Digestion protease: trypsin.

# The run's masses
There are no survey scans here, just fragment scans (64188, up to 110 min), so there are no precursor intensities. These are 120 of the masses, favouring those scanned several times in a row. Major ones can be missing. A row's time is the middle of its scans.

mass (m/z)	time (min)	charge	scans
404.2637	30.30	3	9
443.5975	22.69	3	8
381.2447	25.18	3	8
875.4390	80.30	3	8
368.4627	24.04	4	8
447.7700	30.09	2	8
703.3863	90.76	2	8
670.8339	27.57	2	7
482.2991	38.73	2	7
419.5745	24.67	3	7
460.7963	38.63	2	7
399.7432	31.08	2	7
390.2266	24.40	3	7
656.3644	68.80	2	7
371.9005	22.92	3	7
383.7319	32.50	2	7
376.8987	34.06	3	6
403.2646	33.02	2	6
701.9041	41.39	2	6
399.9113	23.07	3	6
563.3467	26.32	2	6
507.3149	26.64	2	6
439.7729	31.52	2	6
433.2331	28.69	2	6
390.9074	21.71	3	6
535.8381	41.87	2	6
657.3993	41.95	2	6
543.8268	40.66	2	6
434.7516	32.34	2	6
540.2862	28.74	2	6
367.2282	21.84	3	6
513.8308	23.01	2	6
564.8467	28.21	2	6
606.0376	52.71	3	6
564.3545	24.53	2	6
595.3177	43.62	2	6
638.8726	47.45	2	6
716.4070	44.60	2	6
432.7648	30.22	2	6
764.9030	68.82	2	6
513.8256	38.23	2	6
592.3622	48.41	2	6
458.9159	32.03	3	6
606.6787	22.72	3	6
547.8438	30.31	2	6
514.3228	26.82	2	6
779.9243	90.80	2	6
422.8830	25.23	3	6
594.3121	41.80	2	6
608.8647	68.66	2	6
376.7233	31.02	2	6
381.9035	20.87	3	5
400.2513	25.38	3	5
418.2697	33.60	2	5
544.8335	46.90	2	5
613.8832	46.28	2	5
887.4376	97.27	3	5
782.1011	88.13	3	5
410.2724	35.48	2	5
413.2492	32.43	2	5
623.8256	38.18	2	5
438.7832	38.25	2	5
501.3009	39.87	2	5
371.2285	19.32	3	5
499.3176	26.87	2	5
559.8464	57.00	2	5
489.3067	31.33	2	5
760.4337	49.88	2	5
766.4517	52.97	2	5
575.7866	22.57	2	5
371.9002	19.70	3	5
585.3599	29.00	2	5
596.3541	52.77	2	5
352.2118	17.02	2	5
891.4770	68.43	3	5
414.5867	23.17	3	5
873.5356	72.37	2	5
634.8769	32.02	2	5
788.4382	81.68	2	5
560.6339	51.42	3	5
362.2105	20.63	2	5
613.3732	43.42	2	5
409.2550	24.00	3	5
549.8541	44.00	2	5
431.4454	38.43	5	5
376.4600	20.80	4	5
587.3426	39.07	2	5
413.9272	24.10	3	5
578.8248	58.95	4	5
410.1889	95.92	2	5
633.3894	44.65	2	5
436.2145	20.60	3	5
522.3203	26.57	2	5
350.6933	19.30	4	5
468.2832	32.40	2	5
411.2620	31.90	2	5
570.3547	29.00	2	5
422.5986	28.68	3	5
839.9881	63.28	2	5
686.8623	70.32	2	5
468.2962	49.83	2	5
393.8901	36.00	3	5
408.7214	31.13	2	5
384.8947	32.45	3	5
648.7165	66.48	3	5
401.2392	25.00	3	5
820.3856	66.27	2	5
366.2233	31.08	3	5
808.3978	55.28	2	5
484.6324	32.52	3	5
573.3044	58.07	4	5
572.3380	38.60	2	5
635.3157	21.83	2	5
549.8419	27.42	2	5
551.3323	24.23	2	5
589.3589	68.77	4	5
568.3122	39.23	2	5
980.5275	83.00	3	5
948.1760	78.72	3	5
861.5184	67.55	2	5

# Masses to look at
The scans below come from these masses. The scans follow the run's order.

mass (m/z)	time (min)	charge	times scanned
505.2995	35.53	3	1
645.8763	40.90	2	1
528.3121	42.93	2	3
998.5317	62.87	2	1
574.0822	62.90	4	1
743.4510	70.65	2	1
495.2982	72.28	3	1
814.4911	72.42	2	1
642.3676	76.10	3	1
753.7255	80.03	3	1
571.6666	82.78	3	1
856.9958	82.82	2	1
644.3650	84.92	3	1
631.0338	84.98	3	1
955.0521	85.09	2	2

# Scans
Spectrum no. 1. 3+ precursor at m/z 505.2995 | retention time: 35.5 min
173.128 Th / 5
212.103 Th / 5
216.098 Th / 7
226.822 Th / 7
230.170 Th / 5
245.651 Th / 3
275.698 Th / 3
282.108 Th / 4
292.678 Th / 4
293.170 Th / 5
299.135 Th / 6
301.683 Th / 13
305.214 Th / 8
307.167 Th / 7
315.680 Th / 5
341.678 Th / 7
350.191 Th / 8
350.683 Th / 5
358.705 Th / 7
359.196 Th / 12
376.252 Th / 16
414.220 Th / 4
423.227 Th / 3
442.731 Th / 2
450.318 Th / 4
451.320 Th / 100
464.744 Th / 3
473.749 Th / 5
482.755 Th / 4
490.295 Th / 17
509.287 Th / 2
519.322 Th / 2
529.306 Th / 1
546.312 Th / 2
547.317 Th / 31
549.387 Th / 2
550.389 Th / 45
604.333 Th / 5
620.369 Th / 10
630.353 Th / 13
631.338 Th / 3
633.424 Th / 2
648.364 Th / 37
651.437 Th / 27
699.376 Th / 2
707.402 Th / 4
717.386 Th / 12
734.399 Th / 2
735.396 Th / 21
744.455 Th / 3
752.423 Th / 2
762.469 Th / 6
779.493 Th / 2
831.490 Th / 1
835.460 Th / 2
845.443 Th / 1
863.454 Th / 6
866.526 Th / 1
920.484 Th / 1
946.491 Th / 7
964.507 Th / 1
Best hit: [+304.2071]-ANGTSQTVK[+304.2071]
Certainty: secure, 99%
Peak identities:
  451.320 y1
  550.389 y2
  648.364 b4
  547.317 b3
  651.437 y3
  735.396 b5
  490.295 b2
  376.252 b1
  630.353 b4-H2O
  717.386 b5-H2O
  620.369 a4
  305.214 intact tag
  946.491 b7-H2O
  216.098 int. SQ
  863.454 b6
  762.469 y4-NH3
  707.402 a5
  275.698 y2²⁺
  631.338 b4-NH3
  633.424 y3-H2O
  779.493 y4
  519.322 a3
  835.460 a6
  964.507 b7
  845.443 b6-H2O
  866.526 y5
  529.306 b3-H2O

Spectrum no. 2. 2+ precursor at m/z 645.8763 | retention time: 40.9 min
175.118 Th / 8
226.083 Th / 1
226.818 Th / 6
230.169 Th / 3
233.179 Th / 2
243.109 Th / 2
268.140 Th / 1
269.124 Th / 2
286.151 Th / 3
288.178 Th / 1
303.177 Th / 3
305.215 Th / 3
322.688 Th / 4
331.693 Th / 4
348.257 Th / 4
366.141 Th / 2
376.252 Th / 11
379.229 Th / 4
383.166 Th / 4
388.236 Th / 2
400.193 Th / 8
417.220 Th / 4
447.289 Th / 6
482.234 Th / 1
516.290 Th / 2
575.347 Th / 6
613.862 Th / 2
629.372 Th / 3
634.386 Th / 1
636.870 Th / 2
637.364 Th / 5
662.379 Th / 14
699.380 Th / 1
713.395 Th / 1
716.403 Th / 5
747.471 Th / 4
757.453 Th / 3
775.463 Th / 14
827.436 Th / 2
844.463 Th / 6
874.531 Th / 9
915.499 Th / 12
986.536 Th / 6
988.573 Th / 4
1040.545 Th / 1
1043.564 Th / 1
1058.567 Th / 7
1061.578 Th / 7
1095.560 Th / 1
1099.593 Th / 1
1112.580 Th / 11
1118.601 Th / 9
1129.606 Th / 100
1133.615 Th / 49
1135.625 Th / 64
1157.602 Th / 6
Best hit: [+304.2071]-AAQSLVNQR
Certainty: secure, 99%
Peak identities:
  775.463 b5
  662.379 b4
  915.499 y8
  376.252 b1
  874.531 b6
  400.193 y3-NH3
  175.118 y1
  844.463 y7
  575.347 b3
  447.289 b2
  637.364 precursor-NH3²⁺
  716.403 y6
  417.220 y3
  348.257 a1
  988.573 b7
  747.471 a5
  286.151 y2-NH3
  305.215 intact tag
  757.453 b5-H2O
  303.177 y2
  629.372 y5
  516.290 y4
  636.870 precursor-H2O²⁺
  827.436 y7-NH3
  634.386 a4
  699.380 y6-NH3

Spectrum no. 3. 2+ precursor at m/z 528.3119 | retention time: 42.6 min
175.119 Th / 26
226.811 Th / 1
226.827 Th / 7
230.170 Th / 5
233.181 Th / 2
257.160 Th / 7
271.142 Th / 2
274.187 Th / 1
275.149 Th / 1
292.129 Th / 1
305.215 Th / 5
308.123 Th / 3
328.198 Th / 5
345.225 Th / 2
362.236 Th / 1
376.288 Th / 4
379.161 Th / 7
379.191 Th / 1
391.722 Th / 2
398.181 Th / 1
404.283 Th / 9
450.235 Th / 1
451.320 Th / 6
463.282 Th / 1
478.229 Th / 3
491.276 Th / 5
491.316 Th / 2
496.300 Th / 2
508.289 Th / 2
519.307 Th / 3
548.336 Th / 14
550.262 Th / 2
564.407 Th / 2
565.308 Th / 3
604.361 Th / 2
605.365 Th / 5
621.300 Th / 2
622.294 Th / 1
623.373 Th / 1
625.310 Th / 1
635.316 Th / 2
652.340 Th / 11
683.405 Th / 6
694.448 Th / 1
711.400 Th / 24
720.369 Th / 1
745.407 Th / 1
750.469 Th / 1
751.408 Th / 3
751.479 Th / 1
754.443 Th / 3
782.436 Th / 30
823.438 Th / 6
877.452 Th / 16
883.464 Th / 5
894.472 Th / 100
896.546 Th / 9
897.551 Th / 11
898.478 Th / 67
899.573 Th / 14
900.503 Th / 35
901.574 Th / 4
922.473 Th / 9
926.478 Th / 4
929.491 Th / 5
Best hit: [+304.2071]-VSGYAVR
Certainty: secure, 99%
Peak identities:
  782.436 b5
  175.119 y1
  711.400 b4
  548.336 b3
  652.340 y6
  404.283 b1
  257.160 y2-NH3
  379.161 int. SGYA
  683.405 a4
  305.215 intact tag
  328.198 y3-NH3
  376.288 a1
  565.308 y5
  754.443 a5
  308.123 int. SGY
  519.307 precursor-H2O²⁺
  345.225 y3
  508.289 y4
  635.316 y6-NH3
  491.316 b2
  292.129 int. GYA
  274.187 y2

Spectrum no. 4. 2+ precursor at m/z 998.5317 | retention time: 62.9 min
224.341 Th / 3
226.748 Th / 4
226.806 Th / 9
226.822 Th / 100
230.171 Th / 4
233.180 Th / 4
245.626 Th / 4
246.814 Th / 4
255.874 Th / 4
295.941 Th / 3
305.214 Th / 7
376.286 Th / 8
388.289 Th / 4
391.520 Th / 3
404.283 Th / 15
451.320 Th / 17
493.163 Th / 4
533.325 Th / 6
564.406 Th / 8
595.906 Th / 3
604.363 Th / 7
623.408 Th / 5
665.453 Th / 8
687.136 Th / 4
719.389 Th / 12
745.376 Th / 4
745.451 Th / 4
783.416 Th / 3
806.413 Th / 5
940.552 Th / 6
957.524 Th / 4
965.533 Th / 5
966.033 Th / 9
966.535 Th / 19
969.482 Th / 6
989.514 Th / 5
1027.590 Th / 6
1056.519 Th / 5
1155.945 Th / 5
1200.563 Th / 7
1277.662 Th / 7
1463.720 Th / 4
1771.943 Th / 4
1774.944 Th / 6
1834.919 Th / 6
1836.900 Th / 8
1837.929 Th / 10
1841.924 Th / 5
Best hit: [+304.2071]-VEADSYSGSMTLK[+304.2071]
Certainty: secure, 99%
Peak identities:
  451.320 y1
  404.283 b1
  719.389 b4
  665.453 y3
  564.406 y2
  376.286 a1
  1200.563 b9
  1277.662 y9
  305.214 intact tag
  604.363 b3
  533.325 b2
  969.482 b6
  940.552 y6
  1027.590 y7
  989.514 precursor-H2O²⁺
  1056.519 b7
  806.413 b5
  1463.720 y11

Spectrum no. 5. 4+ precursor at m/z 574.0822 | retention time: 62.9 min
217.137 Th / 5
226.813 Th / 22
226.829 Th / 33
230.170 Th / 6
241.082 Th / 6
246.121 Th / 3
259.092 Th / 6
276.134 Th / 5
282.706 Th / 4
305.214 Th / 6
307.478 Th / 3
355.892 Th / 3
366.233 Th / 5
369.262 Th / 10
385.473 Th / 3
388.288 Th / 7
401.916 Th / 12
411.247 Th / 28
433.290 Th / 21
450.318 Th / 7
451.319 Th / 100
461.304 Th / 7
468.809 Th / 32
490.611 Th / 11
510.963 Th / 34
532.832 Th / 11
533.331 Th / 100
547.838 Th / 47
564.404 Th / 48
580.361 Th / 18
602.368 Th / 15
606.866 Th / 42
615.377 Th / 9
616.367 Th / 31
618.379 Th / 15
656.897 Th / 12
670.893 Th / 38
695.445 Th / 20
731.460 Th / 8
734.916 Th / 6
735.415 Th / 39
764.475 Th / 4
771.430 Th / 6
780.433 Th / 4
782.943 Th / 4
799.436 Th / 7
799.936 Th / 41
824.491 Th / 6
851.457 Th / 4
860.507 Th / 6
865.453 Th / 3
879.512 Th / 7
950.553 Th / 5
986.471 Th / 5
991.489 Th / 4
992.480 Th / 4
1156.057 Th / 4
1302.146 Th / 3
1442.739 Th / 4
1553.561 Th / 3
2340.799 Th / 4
Best hit: [+304.2071]-K[+304.2071]QAEFQEEMLK[+304.2071]
Certainty: secure, 99%
Peak identities:
  533.331 b4²⁺
  451.319 y1
  564.404 y2
  606.866 b5²⁺
  799.936 b8²⁺
  735.415 b7²⁺
  670.893 b6²⁺
  468.809 b3²⁺
  433.290 b2²⁺
  695.445 y3
  369.262 b1²⁺
  824.491 y4
  241.082 int. EE-H2O
  305.214 intact tag
  259.092 int. EE
  276.134 int. FQ
  282.706 y2²⁺
  865.453 b9²⁺

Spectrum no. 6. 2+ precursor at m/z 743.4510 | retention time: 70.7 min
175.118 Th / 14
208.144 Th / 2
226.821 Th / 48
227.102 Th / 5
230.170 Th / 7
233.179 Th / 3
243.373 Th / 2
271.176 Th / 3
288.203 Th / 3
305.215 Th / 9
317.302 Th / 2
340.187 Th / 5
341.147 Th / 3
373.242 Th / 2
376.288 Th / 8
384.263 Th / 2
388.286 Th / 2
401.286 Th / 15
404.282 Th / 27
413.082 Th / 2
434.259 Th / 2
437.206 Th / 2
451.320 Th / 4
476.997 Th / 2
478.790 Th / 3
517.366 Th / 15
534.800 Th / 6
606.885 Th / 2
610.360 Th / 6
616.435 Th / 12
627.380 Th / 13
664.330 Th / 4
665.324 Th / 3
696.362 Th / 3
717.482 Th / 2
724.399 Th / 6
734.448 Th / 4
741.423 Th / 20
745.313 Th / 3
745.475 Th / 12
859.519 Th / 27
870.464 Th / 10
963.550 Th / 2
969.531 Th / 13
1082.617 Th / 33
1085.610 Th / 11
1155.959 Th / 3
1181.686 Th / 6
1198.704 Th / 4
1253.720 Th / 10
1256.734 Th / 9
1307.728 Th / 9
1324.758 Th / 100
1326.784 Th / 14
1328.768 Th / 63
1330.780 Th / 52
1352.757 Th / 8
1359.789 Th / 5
Best hit: [+304.2071]-VLVENPELIR
Certainty: secure, 99%
Peak identities:
  1082.617 y9
  859.519 b5
  404.282 b1
  741.423 y6
  401.286 y3
  517.366 b2
  175.118 y1
  627.380 y5
  969.531 y8
  745.475 b4
  616.435 b3
  1085.610 b7
  870.464 y7
  305.215 intact tag
  376.288 a1
  610.360 y5-NH3
  724.399 y6-NH3
  340.187 int. PEL
  734.448 precursor-H2O²⁺
  1198.704 b8
  271.176 y2-NH3
  341.147 int. ENP
  288.203 y2
  717.482 a4
  384.263 y3-NH3

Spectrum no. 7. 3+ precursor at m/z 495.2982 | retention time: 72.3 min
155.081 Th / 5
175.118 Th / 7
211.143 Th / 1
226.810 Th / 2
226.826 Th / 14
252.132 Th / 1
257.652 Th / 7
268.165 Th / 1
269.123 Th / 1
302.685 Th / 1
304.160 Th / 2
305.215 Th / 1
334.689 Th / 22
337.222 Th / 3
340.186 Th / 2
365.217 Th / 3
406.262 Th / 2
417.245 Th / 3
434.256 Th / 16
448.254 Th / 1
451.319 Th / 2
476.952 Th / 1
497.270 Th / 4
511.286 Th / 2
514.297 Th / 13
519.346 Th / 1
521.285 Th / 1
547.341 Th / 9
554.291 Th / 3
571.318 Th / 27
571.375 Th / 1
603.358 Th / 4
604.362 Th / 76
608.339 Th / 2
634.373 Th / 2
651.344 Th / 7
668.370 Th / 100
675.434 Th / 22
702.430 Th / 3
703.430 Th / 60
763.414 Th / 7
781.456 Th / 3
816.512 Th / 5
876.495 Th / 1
Best hit: [+304.2071]-EIGVIPGPLER
Certainty: secure, 99%
Peak identities:
  668.370 y6
  604.362 b3
  703.430 b4
  571.318 y5
  334.689 y6²⁺
  675.434 a4
  434.256 b1
  514.297 y4
  547.341 b2
  257.652 y4²⁺
  651.344 y6-NH3
  175.118 y1
  155.081 int. PG
  816.512 b5
  497.270 y4-NH3
  554.291 y5-NH3
  781.456 y7
  365.217 int. IPGP
  417.245 y3
  406.262 a1
  304.160 y2
  340.186 int. PLE
  252.132 int. PGP
  268.165 int. IPG
  305.215 intact tag
  519.346 a2
  211.143 int. IP

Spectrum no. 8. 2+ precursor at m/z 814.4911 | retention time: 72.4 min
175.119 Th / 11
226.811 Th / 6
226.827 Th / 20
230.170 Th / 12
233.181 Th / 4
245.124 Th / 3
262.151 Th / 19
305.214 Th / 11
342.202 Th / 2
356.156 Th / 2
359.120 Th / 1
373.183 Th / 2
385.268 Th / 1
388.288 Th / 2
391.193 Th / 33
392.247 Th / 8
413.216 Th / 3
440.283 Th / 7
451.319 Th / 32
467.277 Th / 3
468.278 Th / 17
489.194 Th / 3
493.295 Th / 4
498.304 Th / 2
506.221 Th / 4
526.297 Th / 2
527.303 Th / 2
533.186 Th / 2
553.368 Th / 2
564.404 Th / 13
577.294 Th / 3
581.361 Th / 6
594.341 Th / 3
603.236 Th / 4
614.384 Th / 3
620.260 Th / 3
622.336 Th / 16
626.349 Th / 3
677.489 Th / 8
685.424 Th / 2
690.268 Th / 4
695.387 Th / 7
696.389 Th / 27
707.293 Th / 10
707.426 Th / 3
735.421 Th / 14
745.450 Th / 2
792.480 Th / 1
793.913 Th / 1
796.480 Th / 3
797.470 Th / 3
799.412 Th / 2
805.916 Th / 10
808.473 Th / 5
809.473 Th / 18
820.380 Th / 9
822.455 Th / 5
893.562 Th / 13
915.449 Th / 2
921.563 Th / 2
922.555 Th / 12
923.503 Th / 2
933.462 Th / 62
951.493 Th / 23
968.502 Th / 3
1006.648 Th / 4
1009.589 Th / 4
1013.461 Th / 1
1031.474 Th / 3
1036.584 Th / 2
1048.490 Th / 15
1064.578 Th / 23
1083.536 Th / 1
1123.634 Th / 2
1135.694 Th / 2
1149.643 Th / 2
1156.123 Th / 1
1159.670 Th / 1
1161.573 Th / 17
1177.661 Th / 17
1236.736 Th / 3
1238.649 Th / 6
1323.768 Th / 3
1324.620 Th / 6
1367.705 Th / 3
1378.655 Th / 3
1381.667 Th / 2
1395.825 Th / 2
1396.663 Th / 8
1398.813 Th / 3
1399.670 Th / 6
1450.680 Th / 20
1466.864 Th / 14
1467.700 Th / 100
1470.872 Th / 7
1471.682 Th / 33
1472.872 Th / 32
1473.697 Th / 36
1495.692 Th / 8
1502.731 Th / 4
Best hit: [+304.2071]-STEISELIK[+304.2071]
Certainty: secure, 99%
Peak identities:
  451.319 y1
  951.493 b6
  1064.578 b7
  1177.661 b8
  622.336 b3
  735.421 b4
  564.404 y2
  893.562 y5
  305.214 intact tag
  392.247 b1
  677.489 y3
  822.455 b5
  1006.648 y6
  493.295 b2
  707.426 a4
  1236.736 y8
  594.341 a3
  1036.584 a7
  923.503 a6
  1135.694 y7

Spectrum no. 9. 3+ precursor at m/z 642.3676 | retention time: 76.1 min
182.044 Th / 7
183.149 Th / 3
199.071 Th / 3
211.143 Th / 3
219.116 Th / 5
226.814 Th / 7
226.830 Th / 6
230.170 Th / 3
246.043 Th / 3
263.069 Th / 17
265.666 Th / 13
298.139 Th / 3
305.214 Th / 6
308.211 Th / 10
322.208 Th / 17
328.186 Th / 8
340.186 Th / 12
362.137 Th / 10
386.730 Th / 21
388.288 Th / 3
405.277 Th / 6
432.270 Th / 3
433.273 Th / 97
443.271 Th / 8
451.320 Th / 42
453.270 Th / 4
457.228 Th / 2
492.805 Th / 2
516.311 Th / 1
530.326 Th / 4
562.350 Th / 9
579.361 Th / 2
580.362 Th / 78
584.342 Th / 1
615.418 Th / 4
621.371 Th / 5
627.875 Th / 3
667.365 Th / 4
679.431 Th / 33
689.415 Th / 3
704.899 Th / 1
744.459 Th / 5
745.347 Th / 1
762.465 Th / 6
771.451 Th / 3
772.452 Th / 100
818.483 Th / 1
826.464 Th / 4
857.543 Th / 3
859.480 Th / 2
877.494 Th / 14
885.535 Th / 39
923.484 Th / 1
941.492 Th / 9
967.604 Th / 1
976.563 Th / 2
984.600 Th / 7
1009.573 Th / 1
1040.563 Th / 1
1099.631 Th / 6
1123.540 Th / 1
Best hit: [+304.2071]-QPLELVDM[+15.9949]VEK[+304.2071]
Certainty: secure, 99%
Peak identities:
  772.452 b4
  433.273 b1
  580.362 y2
  451.320 y1
  885.535 b5
  679.431 y3
  263.069 int. DM[+15.9949]
  877.494 y5-CH4SO
  340.186 int. PLE
  362.137 int. VDM[+15.9949]
  941.492 y5
  562.350 y2-H2O
  328.186 int. LVD
  984.600 b6
  405.277 a1
  305.214 intact tag
  762.465 y4-CH4SO
  1099.631 b7
  744.459 a4
  826.464 y4
  615.418 a3
  667.365 int. PLELVD
  530.326 b2
  453.270 int. PLEL
  857.543 a5
  183.149 int. PL-CO
  211.143 int. PL
  457.228 int. ELVD
  976.563 y6-CH4SO
  1040.563 y6
  923.484 y5-H2O

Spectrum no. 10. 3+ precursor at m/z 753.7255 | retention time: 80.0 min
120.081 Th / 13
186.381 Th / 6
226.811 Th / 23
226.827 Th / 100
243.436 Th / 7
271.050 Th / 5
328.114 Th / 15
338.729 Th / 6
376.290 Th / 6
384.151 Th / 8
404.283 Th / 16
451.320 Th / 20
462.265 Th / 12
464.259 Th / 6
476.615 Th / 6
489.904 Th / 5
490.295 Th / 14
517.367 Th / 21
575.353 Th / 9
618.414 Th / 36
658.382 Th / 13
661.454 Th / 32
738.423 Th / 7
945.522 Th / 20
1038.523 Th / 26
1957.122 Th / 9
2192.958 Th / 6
Best hit: [+304.2071]-VLTPDDFQGENYISLSR at M+1
Certainty: secure, 99%
Peak identities:
  618.414 b3
  1038.523 y9
  517.367 b2
  945.522 b6
  404.283 b1
  328.114 int. PDD
  120.081 immonium F
  462.265 y4
  575.353 y5
  376.290 a1

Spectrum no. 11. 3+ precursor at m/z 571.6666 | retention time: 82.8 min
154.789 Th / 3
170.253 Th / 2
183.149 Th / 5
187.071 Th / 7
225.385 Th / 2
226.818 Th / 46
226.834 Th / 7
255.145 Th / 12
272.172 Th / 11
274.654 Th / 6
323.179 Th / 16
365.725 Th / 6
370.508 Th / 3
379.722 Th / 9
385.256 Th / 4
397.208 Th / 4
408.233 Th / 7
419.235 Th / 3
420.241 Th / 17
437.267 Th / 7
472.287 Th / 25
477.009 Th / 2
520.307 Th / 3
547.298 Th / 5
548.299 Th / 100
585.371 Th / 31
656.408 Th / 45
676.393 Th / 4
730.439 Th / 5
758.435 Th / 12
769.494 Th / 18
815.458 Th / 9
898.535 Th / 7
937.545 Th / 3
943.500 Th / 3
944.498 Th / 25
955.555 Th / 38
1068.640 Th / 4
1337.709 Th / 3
Best hit: [+304.2071]-DQPLGELALSIPR
Certainty: secure, 99%
Peak identities:
  548.299 b2
  656.408 y6
  955.555 y9
  585.371 y5
  944.498 b6
  472.287 y4
  769.494 y7
  420.241 b1
  255.145 y2-NH3
  758.435 b4
  272.172 y2
  815.458 b5
  187.071 int. GE
  898.535 y8
  730.439 a4
  385.256 y3
  397.208 int. PLGE
  1068.640 y10
  937.545 y9-H2O
  520.307 a2

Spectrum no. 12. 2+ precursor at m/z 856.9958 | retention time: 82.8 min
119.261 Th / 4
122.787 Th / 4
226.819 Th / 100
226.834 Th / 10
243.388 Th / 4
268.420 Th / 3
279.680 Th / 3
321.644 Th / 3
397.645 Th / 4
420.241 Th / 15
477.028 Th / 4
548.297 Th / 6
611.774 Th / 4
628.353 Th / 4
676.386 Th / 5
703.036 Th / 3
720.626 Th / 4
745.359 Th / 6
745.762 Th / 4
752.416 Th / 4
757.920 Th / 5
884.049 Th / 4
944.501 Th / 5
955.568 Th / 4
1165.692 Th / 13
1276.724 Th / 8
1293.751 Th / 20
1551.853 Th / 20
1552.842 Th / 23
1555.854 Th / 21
The same neutral mass as scan 11, in a different charge state and at about the same time. The peaks in common include scan 11's b1, b2 and b6.
Best hit: [+304.2071]-DQPLGELALSIPR
Certainty: probable, 90%
Peak identities:
  1293.751 y12
  420.241 b1
  1165.692 y11
  1276.724 y12-NH3
  548.297 b2
  944.501 b6

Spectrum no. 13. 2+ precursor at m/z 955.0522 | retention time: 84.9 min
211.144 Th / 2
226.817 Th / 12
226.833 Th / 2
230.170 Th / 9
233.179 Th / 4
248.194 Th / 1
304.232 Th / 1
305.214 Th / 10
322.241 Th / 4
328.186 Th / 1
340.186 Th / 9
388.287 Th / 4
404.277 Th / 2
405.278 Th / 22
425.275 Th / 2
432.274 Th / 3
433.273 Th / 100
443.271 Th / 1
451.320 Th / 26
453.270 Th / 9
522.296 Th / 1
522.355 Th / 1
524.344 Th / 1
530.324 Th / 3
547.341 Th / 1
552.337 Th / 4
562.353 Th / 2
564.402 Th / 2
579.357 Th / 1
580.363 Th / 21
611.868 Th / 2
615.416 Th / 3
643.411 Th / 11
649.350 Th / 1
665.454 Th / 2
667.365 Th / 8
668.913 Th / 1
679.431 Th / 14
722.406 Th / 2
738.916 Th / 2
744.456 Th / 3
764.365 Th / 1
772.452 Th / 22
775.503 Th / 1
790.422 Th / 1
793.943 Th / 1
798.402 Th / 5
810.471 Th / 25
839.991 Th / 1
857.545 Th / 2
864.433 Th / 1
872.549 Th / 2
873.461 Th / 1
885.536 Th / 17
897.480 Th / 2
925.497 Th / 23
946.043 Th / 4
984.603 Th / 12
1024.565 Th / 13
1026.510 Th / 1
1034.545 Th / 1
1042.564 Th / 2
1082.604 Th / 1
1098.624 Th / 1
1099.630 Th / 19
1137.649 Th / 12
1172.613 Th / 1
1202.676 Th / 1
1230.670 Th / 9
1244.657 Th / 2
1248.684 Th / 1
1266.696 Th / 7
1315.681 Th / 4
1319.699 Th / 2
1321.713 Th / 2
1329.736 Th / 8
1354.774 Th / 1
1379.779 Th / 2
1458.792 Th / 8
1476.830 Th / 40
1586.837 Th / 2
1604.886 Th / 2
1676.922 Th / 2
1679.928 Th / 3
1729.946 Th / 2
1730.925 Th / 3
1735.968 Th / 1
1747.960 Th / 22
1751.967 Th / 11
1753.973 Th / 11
Compared with scan 9, this peptide measures about 15.99 Da lighter. Recurring here: that scan's b2, b4, b5, b6, b7, y1, y2 and y3. Moved by the same mass: scan 9's y4 to 810.471, y5 to 925.497, y6 to 1024.565.
Best hit: [+304.2071]-QPLELVDMVEK[+304.2071]
Certainty: secure, 99%
Peak identities:
  433.273 b1
  1476.830 y10
  451.320 y1
  810.471 y4
  925.497 y5
  772.452 b4
  405.278 a1
  580.363 y2
  1099.630 b7
  885.536 b5
  679.431 y3
  1024.565 y6
  1137.649 y7
  984.603 b6
  643.411 b3
  305.214 intact tag
  1230.670 b8
  340.186 int. PLE
  453.270 int. PLEL
  667.365 int. PLELVD
  1458.792 b10
  1329.736 b9
  1266.696 y8
  946.043 precursor-H2O²⁺
  552.337 int. PLELV
  615.416 a3
  744.456 a4
  530.324 b2
  562.353 y2-H2O
  211.144 int. PL
  857.545 a5
  1379.779 y9
  738.916 y10²⁺
  1248.684 y8-H2O
  1202.676 a8
  328.186 int. LVD
  1082.604 b7-NH3

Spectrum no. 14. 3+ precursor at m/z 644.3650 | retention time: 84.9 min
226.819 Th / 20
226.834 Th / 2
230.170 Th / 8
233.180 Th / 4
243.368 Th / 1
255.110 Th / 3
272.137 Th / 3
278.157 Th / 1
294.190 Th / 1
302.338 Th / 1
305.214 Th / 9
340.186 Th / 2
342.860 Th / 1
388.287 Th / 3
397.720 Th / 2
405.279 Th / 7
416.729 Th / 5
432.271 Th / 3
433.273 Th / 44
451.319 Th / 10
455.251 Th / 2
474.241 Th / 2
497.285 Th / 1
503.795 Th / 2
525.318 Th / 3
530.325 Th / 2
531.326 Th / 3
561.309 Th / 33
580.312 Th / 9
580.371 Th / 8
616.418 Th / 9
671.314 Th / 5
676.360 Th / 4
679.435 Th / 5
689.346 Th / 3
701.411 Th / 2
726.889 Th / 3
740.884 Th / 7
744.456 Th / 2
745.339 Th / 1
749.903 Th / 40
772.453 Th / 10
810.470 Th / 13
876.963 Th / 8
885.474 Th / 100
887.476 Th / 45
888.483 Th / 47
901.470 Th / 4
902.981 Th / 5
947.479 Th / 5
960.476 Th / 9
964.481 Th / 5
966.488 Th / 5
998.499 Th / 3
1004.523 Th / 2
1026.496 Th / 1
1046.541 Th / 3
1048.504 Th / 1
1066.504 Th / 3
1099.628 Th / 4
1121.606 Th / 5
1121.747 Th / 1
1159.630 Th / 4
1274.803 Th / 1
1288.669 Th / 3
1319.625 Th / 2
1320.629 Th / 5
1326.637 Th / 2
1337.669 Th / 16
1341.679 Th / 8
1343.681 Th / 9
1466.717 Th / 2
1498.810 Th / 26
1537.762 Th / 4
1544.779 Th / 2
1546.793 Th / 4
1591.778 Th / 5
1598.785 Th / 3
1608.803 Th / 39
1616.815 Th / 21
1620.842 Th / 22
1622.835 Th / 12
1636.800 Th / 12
Relative to scan 13, the neutral mass is about 21.98 Da heavier. Shared peaks include scan 13's b1, b2, b4, y1, y2, y3 and y4. Moved by the same mass: scan 13's b7 to 1121.606, y5 to 947.479, y6 to 1046.541, y7 to 1159.630, y8 to 1288.669.
Best hit: [+304.2071]-QPLELVDMVEK[+304.2071] + a sodium ion in place of a proton (+21.982 Da) (site open)
Certainty: probable, 90%
Peak identities:
  433.273 b1
  749.903 y10²⁺
  1498.810 y10
  810.470 y4
  451.319 y1
  772.453 b4
  580.312 y7²⁺
  305.214 intact tag
  580.371 y2
  405.279 a1
  679.435 y3
  1121.606 b7
  947.479 y5
  1159.630 y7
  1288.669 y8
  1046.541 y6
  689.346 int. PLELVD[+21.9819]
  340.186 int. PLE
  474.241 y5²⁺
  530.325 b2
  744.456 a4

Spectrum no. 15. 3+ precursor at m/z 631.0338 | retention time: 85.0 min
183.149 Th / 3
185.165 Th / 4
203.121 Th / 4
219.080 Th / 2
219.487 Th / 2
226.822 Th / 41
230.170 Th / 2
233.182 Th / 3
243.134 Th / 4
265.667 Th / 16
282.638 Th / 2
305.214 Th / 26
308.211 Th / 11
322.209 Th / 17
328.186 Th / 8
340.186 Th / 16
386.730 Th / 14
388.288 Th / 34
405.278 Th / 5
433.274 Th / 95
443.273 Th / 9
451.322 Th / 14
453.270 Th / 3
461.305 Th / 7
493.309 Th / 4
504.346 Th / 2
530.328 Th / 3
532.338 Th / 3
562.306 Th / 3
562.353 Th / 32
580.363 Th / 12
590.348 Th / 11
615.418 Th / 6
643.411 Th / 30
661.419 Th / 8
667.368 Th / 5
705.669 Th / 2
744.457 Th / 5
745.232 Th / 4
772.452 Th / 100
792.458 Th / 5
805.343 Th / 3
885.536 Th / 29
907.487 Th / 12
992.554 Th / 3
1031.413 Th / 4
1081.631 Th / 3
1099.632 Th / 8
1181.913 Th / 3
Compared with scan 13, this peptide measures about 18.01 Da lighter. Shared peaks include that scan's b1, b2, b3, b4, b5, b7 and y1. Moved by the same mass: scan 13's y2 to 562.353, y3 to 661.419, y4 to 792.458, y5 to 907.487.
Best hit: [+304.2071]-QPLELVDMVE[-18.0106]K[+304.2071]
Certainty: uncertain, 55%
Peak identities:
  772.452 b4
  433.274 b1
  562.353 y2
  643.411 b3
  885.536 b5
  305.214 intact tag
  322.209 y3-H2O²⁺
  340.186 int. PLE
  451.322 y1
  907.487 y5
  661.419 y3
  328.186 int. LVD
  1099.632 b7
  615.418 a3
  405.278 a1
  744.457 a4
  792.458 y4
  667.368 int. PLELVD
  243.134 int. LE
  453.270 int. PLEL
  530.328 b2
  1081.631 b7-H2O

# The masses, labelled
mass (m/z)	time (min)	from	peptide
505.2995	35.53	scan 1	[+304.2071]-ANGTSQTVK[+304.2071]
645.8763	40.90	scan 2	[+304.2071]-AAQSLVNQR
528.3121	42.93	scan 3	[+304.2071]-VSGYAVR
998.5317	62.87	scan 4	[+304.2071]-VEADSYSGSMTLK[+304.2071]
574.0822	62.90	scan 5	[+304.2071]-K[+304.2071]QAEFQEEMLK[+304.2071]
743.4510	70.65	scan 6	[+304.2071]-VLVENPELIR
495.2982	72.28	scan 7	[+304.2071]-EIGVIPGPLER
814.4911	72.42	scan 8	[+304.2071]-STEISELIK[+304.2071]
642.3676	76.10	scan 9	[+304.2071]-QPLELVDM[+15.9949]VEK[+304.2071]
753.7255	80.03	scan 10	[+304.2071]-VLTPDDFQGENYISLSR at M+1
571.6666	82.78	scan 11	[+304.2071]-DQPLGELALSIPR
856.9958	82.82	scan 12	[+304.2071]-DQPLGELALSIPR
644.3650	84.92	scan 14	[+304.2071]-QPLELVDMVEK[+304.2071] and a sodium ion in place of a proton (+21.982 Da), position not fixed by the fragments
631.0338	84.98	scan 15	[+304.2071]-QPLELVDMVE[-18.0106]K[+304.2071] (uncertain)
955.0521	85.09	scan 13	[+304.2071]-QPLELVDMVEK[+304.2071]